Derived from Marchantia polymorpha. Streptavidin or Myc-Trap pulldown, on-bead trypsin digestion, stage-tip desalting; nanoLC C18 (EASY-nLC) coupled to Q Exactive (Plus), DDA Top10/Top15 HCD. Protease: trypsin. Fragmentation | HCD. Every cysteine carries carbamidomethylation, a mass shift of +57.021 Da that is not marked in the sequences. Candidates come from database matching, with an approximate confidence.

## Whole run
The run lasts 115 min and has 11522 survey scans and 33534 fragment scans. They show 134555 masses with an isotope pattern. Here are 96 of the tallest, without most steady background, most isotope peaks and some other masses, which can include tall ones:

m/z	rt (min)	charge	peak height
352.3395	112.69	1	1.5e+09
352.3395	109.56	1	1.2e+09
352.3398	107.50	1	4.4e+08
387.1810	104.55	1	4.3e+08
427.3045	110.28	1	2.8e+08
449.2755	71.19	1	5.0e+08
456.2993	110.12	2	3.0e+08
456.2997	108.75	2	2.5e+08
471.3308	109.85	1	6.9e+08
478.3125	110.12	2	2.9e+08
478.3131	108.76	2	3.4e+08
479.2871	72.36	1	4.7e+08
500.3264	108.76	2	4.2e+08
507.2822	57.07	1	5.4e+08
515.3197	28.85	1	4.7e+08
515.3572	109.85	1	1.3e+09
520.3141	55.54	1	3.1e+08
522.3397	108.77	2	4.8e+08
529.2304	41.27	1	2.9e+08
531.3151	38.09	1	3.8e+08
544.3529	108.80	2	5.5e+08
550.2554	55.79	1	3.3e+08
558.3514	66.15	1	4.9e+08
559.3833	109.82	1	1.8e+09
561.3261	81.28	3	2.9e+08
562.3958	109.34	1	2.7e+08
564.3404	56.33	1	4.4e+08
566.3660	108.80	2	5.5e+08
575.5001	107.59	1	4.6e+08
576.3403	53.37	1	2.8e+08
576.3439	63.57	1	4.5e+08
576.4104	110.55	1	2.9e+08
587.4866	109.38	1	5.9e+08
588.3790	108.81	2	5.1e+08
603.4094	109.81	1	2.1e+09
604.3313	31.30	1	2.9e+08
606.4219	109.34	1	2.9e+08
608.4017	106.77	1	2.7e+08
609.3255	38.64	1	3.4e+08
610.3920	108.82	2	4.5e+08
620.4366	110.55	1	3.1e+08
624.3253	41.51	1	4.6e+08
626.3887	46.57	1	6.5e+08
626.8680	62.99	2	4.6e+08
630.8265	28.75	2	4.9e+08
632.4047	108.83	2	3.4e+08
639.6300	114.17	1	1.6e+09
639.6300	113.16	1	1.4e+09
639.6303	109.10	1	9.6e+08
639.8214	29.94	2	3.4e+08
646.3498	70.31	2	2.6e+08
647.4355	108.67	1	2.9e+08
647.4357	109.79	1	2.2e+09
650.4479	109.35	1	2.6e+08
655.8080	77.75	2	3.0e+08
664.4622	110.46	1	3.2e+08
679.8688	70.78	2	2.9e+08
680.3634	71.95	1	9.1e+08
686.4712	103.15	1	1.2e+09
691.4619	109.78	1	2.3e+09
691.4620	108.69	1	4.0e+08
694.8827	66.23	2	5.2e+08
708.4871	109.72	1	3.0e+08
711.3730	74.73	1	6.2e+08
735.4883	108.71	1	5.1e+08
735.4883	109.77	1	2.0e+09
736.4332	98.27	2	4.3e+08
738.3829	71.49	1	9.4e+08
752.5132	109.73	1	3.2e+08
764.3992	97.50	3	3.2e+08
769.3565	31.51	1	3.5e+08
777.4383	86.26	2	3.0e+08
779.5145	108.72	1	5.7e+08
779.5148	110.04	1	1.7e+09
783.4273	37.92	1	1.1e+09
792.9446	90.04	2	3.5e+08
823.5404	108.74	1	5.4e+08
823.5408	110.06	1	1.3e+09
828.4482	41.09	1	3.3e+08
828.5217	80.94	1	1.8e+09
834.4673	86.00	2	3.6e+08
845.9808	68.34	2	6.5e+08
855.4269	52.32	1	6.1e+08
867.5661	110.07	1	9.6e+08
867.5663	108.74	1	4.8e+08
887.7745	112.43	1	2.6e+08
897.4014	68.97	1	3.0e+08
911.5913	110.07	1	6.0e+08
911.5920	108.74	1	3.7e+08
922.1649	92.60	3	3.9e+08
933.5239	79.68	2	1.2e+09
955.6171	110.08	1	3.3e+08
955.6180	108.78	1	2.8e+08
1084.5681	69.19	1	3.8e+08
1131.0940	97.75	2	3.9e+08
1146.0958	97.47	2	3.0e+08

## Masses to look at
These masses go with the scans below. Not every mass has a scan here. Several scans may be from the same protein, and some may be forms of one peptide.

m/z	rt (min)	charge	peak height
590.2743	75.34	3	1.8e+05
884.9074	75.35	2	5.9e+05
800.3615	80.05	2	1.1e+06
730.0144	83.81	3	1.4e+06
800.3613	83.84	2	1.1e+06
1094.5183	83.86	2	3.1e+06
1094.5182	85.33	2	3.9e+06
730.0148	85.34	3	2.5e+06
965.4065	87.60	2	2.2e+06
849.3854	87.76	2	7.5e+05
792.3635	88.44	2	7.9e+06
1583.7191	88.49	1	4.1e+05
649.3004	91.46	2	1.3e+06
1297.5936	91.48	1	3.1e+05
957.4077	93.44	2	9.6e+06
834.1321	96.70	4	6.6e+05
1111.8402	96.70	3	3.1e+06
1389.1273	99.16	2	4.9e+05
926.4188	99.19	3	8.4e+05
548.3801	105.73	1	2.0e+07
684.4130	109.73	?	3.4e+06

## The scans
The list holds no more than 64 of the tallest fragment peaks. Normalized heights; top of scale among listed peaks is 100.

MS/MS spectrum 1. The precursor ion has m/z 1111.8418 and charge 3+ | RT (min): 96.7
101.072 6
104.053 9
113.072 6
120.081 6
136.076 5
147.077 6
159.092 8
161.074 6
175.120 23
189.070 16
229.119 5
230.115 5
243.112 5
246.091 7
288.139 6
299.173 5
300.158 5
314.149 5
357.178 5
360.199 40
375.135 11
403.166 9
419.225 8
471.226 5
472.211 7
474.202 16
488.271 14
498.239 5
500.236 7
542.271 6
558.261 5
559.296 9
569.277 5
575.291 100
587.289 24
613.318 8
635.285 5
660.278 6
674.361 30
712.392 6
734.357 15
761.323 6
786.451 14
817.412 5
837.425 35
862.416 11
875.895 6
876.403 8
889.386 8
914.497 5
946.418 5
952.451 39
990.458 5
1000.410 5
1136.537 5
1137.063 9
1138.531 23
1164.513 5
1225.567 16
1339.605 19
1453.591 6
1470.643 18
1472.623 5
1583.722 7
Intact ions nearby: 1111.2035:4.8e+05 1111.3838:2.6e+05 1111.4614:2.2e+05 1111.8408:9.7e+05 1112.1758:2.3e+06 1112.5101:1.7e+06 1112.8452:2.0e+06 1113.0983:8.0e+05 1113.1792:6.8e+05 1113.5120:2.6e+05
ID: GMVDALFQGATGMGTQNAIMNSWDYVSQGQR (99%)
From: Ribulose bisphosphate carboxylase/oxygenase activase, chloroplastic (AXG93_3242s1460, A0A176WIP6)
Assigned peaks: [(575.291, "y5"), (360.199, "y3"), (952.451, "y8"), (837.425, "y7"), (674.361, "y6"), (587.289, "b6"), (1138.531, "y9"), (175.120, "y1"), (1339.605, "y11"), (1470.643, "y12"), (1225.567, "y10"), (474.202, "b5"), (189.070, "b2"), (734.357, "b7"), (862.416, "b8"), (559.296, "a6"), (104.053, "immonium M"), (403.166, "b4"), (876.403, "y15-17(2+)"), (159.092, "immonium W"), (246.091, "internal MN"), (1583.722, "y13"), (120.081, "immonium F"), (161.074, "a2"), (101.072, "immonium Q"), (288.139, "b3"), (569.277, "b6-18"), (314.149, "internal QNA"), (136.076, "immonium Y"), (558.261, "y5-17"), (300.158, "internal DAL"), (230.115, "internal TQ"), (299.173, "internal NAI")]

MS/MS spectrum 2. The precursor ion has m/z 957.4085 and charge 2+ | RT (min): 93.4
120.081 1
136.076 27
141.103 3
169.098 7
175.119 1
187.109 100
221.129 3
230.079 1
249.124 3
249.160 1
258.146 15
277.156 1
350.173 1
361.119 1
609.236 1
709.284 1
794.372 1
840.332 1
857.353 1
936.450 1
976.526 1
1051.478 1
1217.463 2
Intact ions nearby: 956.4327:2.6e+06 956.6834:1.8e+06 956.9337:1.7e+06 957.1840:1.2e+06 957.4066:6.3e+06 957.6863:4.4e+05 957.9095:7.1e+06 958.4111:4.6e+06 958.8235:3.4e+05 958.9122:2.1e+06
ID: TFTFDNMMNDYYIAPA (90%)
From: Ribulose bisphosphate carboxylase/oxygenase activase, chloroplastic (AXG93_3242s1460, A0A176WIP6)
Assigned peaks: [(187.109, "y2"), (136.076, "immonium Y"), (258.146, "y3"), (169.098, "y2-18"), (221.129, "a2"), (249.124, "b2"), (1217.463, "b10"), (857.353, "b7"), (361.119, "internal DNM"), (120.081, "immonium F"), (230.079, "internal DN"), (840.332, "b7-17"), (350.173, "b3"), (249.160, "internal YI-28"), (277.156, "internal YI"), (794.372, "y7-18"), (709.284, "b6-17")]

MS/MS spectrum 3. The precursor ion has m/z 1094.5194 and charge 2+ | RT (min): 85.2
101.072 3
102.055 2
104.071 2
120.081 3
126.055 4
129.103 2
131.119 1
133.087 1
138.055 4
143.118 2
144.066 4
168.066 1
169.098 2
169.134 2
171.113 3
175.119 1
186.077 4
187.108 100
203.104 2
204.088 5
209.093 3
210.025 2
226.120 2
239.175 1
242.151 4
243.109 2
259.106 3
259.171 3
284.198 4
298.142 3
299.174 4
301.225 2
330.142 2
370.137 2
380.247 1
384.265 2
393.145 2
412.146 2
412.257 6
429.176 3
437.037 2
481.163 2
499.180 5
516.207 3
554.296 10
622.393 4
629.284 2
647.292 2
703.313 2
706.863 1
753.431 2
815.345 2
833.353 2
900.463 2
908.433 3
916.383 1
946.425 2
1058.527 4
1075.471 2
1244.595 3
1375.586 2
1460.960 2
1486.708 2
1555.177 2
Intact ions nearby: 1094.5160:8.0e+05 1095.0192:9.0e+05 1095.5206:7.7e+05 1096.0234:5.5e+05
ID: LGIQPIMM(+15.99)SAGELESGNAGEPA (85%)
From: Ribulose bisphosphate carboxylase/oxygenase activase, chloroplastic (AXG93_3242s1460, A0A176WIP6)
Assigned peaks: [(187.108, "y2"), (412.257, "b4"), (284.198, "b3"), (299.174, "internal GIQ"), (242.151, "internal IQ"), (1058.527, "b10"), (622.393, "b6"), (101.072, "immonium Q"), (1244.595, "b12"), (298.142, "y3-18"), (171.113, "b2"), (259.106, "internal SGN"), (900.463, "b8"), (169.098, "y2-18"), (143.118, "a2"), (753.431, "b7"), (243.109, "internal GNA"), (330.142, "internal SGNA"), (1486.708, "b14"), (226.120, "internal QP"), (102.055, "immonium E"), (647.292, "internal PIMM(+15.99)SA")]

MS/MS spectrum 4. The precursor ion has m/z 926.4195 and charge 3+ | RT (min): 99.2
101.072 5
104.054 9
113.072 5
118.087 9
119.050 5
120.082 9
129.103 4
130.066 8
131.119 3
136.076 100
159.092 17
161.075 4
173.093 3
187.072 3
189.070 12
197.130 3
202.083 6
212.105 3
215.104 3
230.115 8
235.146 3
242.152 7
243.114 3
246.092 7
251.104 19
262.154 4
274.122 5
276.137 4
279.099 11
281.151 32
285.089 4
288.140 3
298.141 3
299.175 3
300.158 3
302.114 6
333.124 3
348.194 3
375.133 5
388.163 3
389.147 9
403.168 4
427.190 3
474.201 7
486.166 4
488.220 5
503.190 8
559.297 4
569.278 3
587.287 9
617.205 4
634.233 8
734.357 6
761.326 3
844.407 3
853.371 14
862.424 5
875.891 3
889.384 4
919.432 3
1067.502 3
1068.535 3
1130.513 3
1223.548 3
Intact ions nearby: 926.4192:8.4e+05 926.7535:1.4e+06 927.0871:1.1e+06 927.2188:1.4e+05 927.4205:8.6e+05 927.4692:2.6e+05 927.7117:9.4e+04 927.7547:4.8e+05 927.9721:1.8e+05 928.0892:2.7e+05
Compared with scan 1, the neutral mass is about 556.27 Da lighter. Shared peaks include that scan's b2, b3, b4, b5, b6, b7 and b8. Moved by the same mass: that scan's y7 to 281.151 (y2 here).
ID: GMVDALFQGATGMGTQNAIMNSWDYV (90%)
From: Ribulose bisphosphate carboxylase/oxygenase activase, chloroplastic (AXG93_3242s1460, A0A176WIP6)
Assigned peaks: [(136.076, "immonium Y"), (281.151, "y2"), (251.104, "internal DY-28"), (159.092, "immonium W"), (189.070, "b2"), (279.099, "internal DY"), (587.287, "b6"), (389.147, "internal SWD"), (120.082, "immonium F"), (118.087, "y1"), (104.054, "immonium M"), (230.115, "internal TQ"), (503.190, "internal NSWD"), (474.201, "b5"), (246.092, "internal MN"), (302.114, "internal WD"), (734.357, "b7"), (202.083, "internal NS"), (101.072, "immonium Q"), (274.122, "internal SW"), (862.424, "b8"), (276.137, "internal FQ"), (161.075, "a2"), (559.297, "a6"), (403.168, "b4"), (300.158, "internal DAL"), (333.124, "internal MNS"), (569.278, "b6-18"), (288.140, "b3"), (187.072, "internal DA"), (844.407, "b8-18"), (299.175, "internal NAI"), (173.093, "internal AT"), (1130.513, "b12-18"), (212.105, "internal TQ-18"), (215.104, "internal VD"), (919.432, "b9"), (388.163, "internal NSW")]

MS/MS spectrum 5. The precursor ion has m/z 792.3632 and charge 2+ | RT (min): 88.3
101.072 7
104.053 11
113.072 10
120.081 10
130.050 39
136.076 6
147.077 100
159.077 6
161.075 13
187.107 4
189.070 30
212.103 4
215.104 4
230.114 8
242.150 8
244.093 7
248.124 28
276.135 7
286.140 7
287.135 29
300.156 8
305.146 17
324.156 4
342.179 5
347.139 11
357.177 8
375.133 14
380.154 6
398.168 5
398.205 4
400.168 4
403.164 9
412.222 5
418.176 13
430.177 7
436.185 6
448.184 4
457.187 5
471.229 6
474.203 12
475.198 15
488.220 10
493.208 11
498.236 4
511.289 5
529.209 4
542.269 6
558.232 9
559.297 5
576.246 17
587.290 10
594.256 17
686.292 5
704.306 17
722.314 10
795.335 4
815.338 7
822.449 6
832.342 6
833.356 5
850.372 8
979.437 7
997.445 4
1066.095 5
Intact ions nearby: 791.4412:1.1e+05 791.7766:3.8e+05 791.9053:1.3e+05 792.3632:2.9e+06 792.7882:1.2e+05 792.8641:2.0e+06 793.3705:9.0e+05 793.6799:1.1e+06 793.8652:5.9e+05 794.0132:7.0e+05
Against scan 4, this peptide measures about 1193.52 Da lighter. Shared peaks include that scan's b2, b4, b5 and b6.
ID: GMVDALFQGATGMGTQ (99%)
From: Ribulose bisphosphate carboxylase/oxygenase activase, chloroplastic (AXG93_3242s1460, A0A176WIP6)
Assigned peaks: [(147.077, "y1"), (130.050, "y1-17"), (189.070, "b2"), (287.135, "y3-18"), (248.124, "y2"), (576.246, "y6-18"), (594.256, "y6"), (305.146, "y3"), (704.306, "y8-18"), (475.198, "y5-18"), (161.075, "a2"), (418.176, "y4-18"), (474.203, "b5"), (104.053, "immonium M"), (347.139, "internal TGMG"), (493.208, "y5"), (722.314, "y8"), (120.081, "immonium F"), (587.290, "b6"), (403.164, "b4"), (300.156, "internal DAL"), (850.372, "y9"), (230.114, "y2-18"), (101.072, "immonium Q"), (979.437, "y10-18"), (286.140, "internal VDA"), (276.135, "internal FQ"), (159.077, "internal TG"), (436.185, "y4"), (215.104, "internal VD"), (997.445, "y10"), (187.107, "internal VD-28")]

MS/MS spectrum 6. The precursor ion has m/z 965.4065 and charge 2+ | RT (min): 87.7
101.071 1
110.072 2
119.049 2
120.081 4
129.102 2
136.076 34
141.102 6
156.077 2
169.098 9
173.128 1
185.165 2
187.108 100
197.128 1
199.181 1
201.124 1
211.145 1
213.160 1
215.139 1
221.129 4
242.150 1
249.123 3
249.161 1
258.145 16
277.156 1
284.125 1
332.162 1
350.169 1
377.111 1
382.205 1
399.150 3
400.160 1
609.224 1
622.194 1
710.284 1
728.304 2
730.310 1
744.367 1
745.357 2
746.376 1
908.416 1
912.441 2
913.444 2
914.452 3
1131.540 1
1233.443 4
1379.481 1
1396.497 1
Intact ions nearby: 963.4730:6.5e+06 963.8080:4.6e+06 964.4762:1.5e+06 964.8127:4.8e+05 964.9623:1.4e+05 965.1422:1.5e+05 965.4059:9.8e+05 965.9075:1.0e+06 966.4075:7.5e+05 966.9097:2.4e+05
ID: TFTFDNM(+15.99)MNDYYIAPA (40%); else TFTFDNMM(+15.99)NDYYIAPA (40%)
From: Ribulose bisphosphate carboxylase/oxygenase activase, chloroplastic (AXG93_3242s1460, A0A176WIP6)
Assigned peaks (top candidate): [(187.108, "y2"), (136.076, "immonium Y"), (258.145, "y3"), (169.098, "y2-18"), (120.081, "immonium F"), (221.129, "a2"), (1233.443, "b10"), (249.123, "b2"), (1379.481, "b11-17"), (249.161, "internal YI-28"), (377.111, "internal DNM(+15.99)"), (1396.497, "b11"), (908.416, "y8-18"), (350.169, "b3"), (332.162, "b3-18"), (277.156, "internal YI")]

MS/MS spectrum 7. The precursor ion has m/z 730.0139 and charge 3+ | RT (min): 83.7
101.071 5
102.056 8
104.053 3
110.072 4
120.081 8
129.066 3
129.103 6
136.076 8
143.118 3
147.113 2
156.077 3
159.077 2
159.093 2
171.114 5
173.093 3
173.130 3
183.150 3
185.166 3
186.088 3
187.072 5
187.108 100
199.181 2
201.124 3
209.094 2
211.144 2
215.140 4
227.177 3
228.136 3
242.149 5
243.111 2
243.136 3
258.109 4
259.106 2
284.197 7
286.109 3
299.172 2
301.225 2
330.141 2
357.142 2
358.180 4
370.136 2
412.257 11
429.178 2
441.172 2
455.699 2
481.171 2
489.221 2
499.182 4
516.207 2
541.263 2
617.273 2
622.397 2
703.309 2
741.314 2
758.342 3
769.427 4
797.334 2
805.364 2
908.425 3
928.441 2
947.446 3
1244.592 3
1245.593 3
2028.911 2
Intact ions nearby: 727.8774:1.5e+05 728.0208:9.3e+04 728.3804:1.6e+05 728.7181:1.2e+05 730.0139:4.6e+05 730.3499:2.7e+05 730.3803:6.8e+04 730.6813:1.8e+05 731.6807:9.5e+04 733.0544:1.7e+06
Same neutral mass as scan 3, in a different charge state. A modification may sit on another residue here, which would move the fragments between the two sites. Recurring here: that scan's b2, b3, b4, b6, b12 and y2.
ID: LGIQPIM(+15.99)MSAGELESGNAGEPA (85%); else LGIQPIMM(+15.99)SAGELESGNAGEPA (5%)
From: Ribulose bisphosphate carboxylase/oxygenase activase, chloroplastic (AXG93_3242s1460, A0A176WIP6)
Assigned peaks (top candidate): [(187.108, "y2"), (412.257, "b4"), (102.056, "immonium E"), (284.197, "b3"), (101.071, "immonium Q"), (242.149, "internal IQ"), (171.114, "b2"), (187.072, "internal GE"), (358.180, "internal PIM(+15.99)"), (215.140, "internal EL-28"), (258.109, "internal AGE"), (769.427, "b7"), (243.136, "internal EL"), (1245.593, "b12+i"), (104.053, "immonium M"), (1244.592, "b12"), (143.118, "a2"), (129.066, "internal AG"), (183.150, "internal PI-28"), (186.088, "internal NA"), (159.077, "internal SA"), (299.172, "internal GIQ"), (259.106, "internal SGN"), (489.221, "internal PIM(+15.99)M"), (330.141, "internal SGNA"), (622.397, "b6"), (243.111, "internal GNA"), (211.144, "internal PI")]

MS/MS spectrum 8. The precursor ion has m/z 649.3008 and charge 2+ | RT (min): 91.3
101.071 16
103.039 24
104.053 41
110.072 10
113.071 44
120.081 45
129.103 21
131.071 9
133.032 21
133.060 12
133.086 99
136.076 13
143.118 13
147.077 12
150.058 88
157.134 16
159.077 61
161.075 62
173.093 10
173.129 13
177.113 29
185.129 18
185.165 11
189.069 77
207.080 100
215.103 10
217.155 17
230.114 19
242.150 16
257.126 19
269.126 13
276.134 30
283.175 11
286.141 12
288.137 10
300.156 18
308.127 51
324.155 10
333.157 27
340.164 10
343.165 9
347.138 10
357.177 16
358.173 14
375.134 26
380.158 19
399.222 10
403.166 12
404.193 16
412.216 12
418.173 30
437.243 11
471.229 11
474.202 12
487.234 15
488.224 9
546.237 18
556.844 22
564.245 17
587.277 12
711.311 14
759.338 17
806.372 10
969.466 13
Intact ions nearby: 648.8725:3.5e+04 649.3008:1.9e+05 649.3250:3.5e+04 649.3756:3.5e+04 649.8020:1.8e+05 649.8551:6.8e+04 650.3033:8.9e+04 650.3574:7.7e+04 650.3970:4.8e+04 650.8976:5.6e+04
Compared with scan 5, the neutral mass is about 286.12 Da lighter. Shared peaks include that scan's b2, b4 and b5. Shifted by that mass: that scan's y4 to 150.058 (y1 here), y5 to 207.080 (y2 here), y6 to 308.127 (y3 here), y9 to 564.245 (y6 here), y10 to 711.311 (y7 here).
ID: GMVDALFQGATGM (99%)
From: Ribulose bisphosphate carboxylase/oxygenase activase, chloroplastic (AXG93_3242s1460, A0A176WIP6)
Assigned peaks: [(207.080, "y2"), (150.058, "y1"), (189.069, "b2"), (161.075, "a2"), (159.077, "internal TG"), (308.127, "y3"), (120.081, "immonium F"), (104.053, "immonium M"), (276.134, "internal FQ"), (418.173, "y5-18"), (333.157, "internal FQG"), (230.114, "internal GAT"), (257.126, "internal QGA"), (300.156, "internal DAL"), (546.237, "y6-18"), (185.129, "internal AL"), (564.245, "y6"), (404.193, "internal FQGA"), (101.071, "immonium Q"), (157.134, "internal AL-28"), (358.173, "internal QGAT"), (711.311, "y7"), (286.141, "internal VDA"), (403.166, "b4"), (474.202, "b5"), (215.103, "internal VD"), (173.093, "internal AT"), (288.137, "b3"), (399.222, "internal VDAL")]

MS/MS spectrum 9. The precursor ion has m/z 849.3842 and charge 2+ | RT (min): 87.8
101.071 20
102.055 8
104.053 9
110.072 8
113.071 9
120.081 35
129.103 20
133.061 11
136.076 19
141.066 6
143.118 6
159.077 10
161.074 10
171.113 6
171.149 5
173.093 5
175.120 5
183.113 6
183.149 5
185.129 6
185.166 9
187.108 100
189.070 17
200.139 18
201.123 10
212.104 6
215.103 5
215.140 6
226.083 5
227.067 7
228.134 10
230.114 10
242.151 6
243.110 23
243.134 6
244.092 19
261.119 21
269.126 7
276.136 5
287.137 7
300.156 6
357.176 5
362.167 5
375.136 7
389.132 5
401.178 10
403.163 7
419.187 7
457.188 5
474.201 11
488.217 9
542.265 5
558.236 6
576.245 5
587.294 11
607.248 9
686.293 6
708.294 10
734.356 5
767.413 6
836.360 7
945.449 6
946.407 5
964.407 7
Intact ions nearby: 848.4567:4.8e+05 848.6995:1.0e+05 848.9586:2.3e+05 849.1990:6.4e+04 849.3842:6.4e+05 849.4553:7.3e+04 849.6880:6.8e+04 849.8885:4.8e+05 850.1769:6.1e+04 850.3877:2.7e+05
Against scan 5, this peptide measures about 114.04 Da heavier. Recurring here: that scan's b2, b4, b5 and b6. Moved by the same mass: scan 5's y1 to 261.119 (y2 here), y2 to 362.167 (y3 here), y3 to 419.187 (y4 here), y5 to 607.248 (y6 here), y6 to 708.294 (y7 here).
ID: GMVDALFQGATGMGTQN (99%)
From: Ribulose bisphosphate carboxylase/oxygenase activase, chloroplastic (AXG93_3242s1460, A0A176WIP6)
Assigned peaks: [(120.081, "immonium F"), (243.110, "y2-18"), (261.119, "y2"), (101.071, "immonium Q"), (244.092, "y2-17"), (189.070, "b2"), (587.294, "b6"), (133.061, "y1"), (474.201, "b5"), (230.114, "internal GAT"), (401.178, "y4-18"), (161.074, "a2"), (708.294, "y7"), (607.248, "y6"), (104.053, "immonium M"), (836.360, "y9"), (964.407, "y10"), (419.187, "y4"), (269.126, "internal GTQ-18"), (287.137, "internal GTQ"), (403.163, "b4"), (300.156, "internal DAL"), (212.104, "internal GAT-18"), (362.167, "y3"), (734.356, "b7"), (946.407, "y10-18")]

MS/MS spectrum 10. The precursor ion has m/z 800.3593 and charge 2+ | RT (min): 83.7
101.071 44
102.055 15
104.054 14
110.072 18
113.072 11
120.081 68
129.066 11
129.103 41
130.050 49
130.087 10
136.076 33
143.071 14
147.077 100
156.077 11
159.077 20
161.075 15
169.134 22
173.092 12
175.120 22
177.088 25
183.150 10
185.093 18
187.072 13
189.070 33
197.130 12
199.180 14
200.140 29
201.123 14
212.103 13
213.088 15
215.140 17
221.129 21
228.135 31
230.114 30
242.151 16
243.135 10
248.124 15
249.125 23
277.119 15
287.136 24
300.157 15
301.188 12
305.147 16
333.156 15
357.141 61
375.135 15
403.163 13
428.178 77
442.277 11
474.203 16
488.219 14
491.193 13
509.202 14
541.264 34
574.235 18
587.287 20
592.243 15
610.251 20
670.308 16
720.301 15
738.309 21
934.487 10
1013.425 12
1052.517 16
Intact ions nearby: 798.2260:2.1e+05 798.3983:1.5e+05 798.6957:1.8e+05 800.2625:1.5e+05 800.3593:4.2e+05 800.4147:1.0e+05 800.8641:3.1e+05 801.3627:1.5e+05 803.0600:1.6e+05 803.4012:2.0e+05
Against scan 5, the neutral mass is about 15.99 Da heavier. The peaks in common include that scan's b2, b4, b5, b6, y1, y2 and y3. Shifted by that mass: that scan's y5 to 509.202, y6 to 610.251, y8 to 738.309.
ID: GMVDALFQGATGM(+15.99)GTQ (99%)
From: Ribulose bisphosphate carboxylase/oxygenase activase, chloroplastic (AXG93_3242s1460, A0A176WIP6)
Assigned peaks: [(147.077, "y1"), (120.081, "immonium F"), (130.050, "y1-17"), (101.071, "immonium Q"), (189.070, "b2"), (230.114, "y2-18"), (287.136, "y3-18"), (738.309, "y8"), (587.287, "b6"), (610.251, "y6"), (474.203, "b5"), (305.147, "y3"), (333.156, "internal FQG"), (592.243, "y6-18"), (248.124, "y2"), (161.075, "a2"), (300.157, "internal DAL"), (720.301, "y8-18"), (509.202, "y5"), (104.054, "immonium M"), (491.193, "y5-18"), (403.163, "b4"), (129.066, "y1-18")]

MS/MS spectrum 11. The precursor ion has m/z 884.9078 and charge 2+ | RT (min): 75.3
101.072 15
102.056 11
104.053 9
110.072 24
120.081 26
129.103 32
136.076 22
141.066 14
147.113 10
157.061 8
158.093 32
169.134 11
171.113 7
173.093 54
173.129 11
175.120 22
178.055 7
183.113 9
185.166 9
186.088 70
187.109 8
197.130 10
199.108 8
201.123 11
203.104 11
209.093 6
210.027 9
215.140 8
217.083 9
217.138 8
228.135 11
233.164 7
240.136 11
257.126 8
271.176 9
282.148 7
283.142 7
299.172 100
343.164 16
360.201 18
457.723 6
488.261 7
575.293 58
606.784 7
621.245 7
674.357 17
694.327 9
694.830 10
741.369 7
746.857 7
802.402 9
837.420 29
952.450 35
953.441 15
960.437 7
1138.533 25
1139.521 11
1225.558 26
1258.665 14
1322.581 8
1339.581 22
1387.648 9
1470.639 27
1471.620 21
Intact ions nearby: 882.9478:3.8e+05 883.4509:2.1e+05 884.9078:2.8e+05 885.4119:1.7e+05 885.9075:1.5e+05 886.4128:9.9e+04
Against scan 1, this peptide measures about 1564.70 Da lighter. Shared peaks include that scan's y5, y6, y7, y8, y9, y10, y11 and y12.
ID: NAIMNSWDYVSQGQR (99%)
From: Ribulose bisphosphate carboxylase/oxygenase activase, chloroplastic (AXG93_3242s1460, A0A176WIP6)
Assigned peaks: [(299.172, "b3"), (186.088, "b2"), (575.293, "y5"), (952.450, "y8"), (158.093, "a2"), (837.420, "y7"), (1470.639, "y12"), (1225.558, "y10"), (1138.533, "y9"), (1339.581, "y11"), (175.120, "y1"), (136.076, "immonium Y"), (360.201, "y3"), (674.357, "y6"), (101.072, "immonium Q"), (271.176, "a3"), (104.053, "immonium M"), (187.109, "internal VS"), (1322.581, "y11-17"), (488.261, "y4"), (282.148, "b3-17")]

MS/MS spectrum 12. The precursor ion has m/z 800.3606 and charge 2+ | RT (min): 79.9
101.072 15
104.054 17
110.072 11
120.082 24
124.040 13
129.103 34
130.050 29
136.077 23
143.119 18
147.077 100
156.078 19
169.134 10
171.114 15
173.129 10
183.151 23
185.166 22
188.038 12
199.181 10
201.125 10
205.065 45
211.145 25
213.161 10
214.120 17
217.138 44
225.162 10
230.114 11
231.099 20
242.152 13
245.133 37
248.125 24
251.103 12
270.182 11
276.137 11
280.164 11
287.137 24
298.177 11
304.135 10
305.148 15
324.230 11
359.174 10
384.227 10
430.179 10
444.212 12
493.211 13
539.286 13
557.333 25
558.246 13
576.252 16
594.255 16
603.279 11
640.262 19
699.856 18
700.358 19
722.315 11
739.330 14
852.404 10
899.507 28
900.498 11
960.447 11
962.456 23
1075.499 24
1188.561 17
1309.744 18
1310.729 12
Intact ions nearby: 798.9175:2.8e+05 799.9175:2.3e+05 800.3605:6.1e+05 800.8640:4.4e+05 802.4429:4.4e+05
The same precursor as scan 10, but 4 min earlier. A modification may sit on another residue here, which would move the fragments between the two sites. The peaks in common include scan 10's y1, y2 and y3.
ID: GM(+15.99)VDALFQGATGMGTQ (99%)
From: Ribulose bisphosphate carboxylase/oxygenase activase, chloroplastic (AXG93_3242s1460, A0A176WIP6)
Assigned peaks: [(147.077, "y1"), (205.065, "b2"), (130.050, "y1-17"), (287.137, "y3-18"), (120.082, "immonium F"), (248.125, "y2"), (231.099, "y2-17"), (104.054, "immonium M"), (576.252, "y6-18"), (594.255, "y6"), (101.072, "immonium Q"), (305.148, "y3"), (493.211, "y5"), (539.286, "b6-64"), (603.279, "b6"), (276.137, "a3"), (230.114, "y2-18"), (722.315, "y8"), (304.135, "b3")]

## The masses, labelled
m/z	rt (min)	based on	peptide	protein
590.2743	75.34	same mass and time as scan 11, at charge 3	NAIMNSWDYVSQGQR	Ribulose bisphosphate carboxylase/oxygenase activase, chloroplastic (A0A176WIP6)
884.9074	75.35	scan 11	NAIMNSWDYVSQGQR	Ribulose bisphosphate carboxylase/oxygenase activase, chloroplastic (A0A176WIP6)
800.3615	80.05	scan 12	GM(+15.99)VDALFQGATGMGTQ	Ribulose bisphosphate carboxylase/oxygenase activase, chloroplastic (A0A176WIP6)
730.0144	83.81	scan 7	LGIQPIM(+15.99)MSAGELESGNAGEPA (site uncertain)	Ribulose bisphosphate carboxylase/oxygenase activase, chloroplastic (A0A176WIP6)
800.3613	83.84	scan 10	GMVDALFQGATGM(+15.99)GTQ	Ribulose bisphosphate carboxylase/oxygenase activase, chloroplastic (A0A176WIP6)
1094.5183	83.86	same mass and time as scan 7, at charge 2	LGIQPIM(+15.99)MSAGELESGNAGEPA (site uncertain)	Ribulose bisphosphate carboxylase/oxygenase activase, chloroplastic (A0A176WIP6)
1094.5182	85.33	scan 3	LGIQPIMM(+15.99)SAGELESGNAGEPA	Ribulose bisphosphate carboxylase/oxygenase activase, chloroplastic (A0A176WIP6)
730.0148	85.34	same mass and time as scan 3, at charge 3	LGIQPIMM(+15.99)SAGELESGNAGEPA	Ribulose bisphosphate carboxylase/oxygenase activase, chloroplastic (A0A176WIP6)
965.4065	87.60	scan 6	TFTFDNM(+15.99)MNDYYIAPA (site uncertain)	Ribulose bisphosphate carboxylase/oxygenase activase, chloroplastic (A0A176WIP6)
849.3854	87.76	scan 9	GMVDALFQGATGMGTQN	Ribulose bisphosphate carboxylase/oxygenase activase, chloroplastic (A0A176WIP6)
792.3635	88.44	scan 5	GMVDALFQGATGMGTQ	Ribulose bisphosphate carboxylase/oxygenase activase, chloroplastic (A0A176WIP6)
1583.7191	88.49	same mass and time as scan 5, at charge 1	GMVDALFQGATGMGTQ	Ribulose bisphosphate carboxylase/oxygenase activase, chloroplastic (A0A176WIP6)
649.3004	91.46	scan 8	GMVDALFQGATGM	Ribulose bisphosphate carboxylase/oxygenase activase, chloroplastic (A0A176WIP6)
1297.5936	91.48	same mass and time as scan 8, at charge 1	GMVDALFQGATGM	Ribulose bisphosphate carboxylase/oxygenase activase, chloroplastic (A0A176WIP6)
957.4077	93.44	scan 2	TFTFDNMMNDYYIAPA	Ribulose bisphosphate carboxylase/oxygenase activase, chloroplastic (A0A176WIP6)
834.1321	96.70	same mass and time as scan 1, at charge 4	GMVDALFQGATGMGTQNAIMNSWDYVSQGQR	Ribulose bisphosphate carboxylase/oxygenase activase, chloroplastic (A0A176WIP6)
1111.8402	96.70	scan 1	GMVDALFQGATGMGTQNAIMNSWDYVSQGQR	Ribulose bisphosphate carboxylase/oxygenase activase, chloroplastic (A0A176WIP6)
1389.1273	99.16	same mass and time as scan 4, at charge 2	GMVDALFQGATGMGTQNAIMNSWDYV	Ribulose bisphosphate carboxylase/oxygenase activase, chloroplastic (A0A176WIP6)
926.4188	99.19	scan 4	GMVDALFQGATGMGTQNAIMNSWDYV	Ribulose bisphosphate carboxylase/oxygenase activase, chloroplastic (A0A176WIP6)
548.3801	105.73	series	probably an ethoxylated polymer, in a series with steps of C2H4O	-
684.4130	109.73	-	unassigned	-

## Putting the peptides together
- Scans 1, 2, 3, 4, 5, 6, 7, 8, 9, 10, 11 and 12: 8 peptides of Ribulose bisphosphate carboxylase/oxygenase activase, chloroplastic (AXG93_3242s1460, A0A176WIP6). These scans cover residues 90-136 and 182-203 of its 479 residues.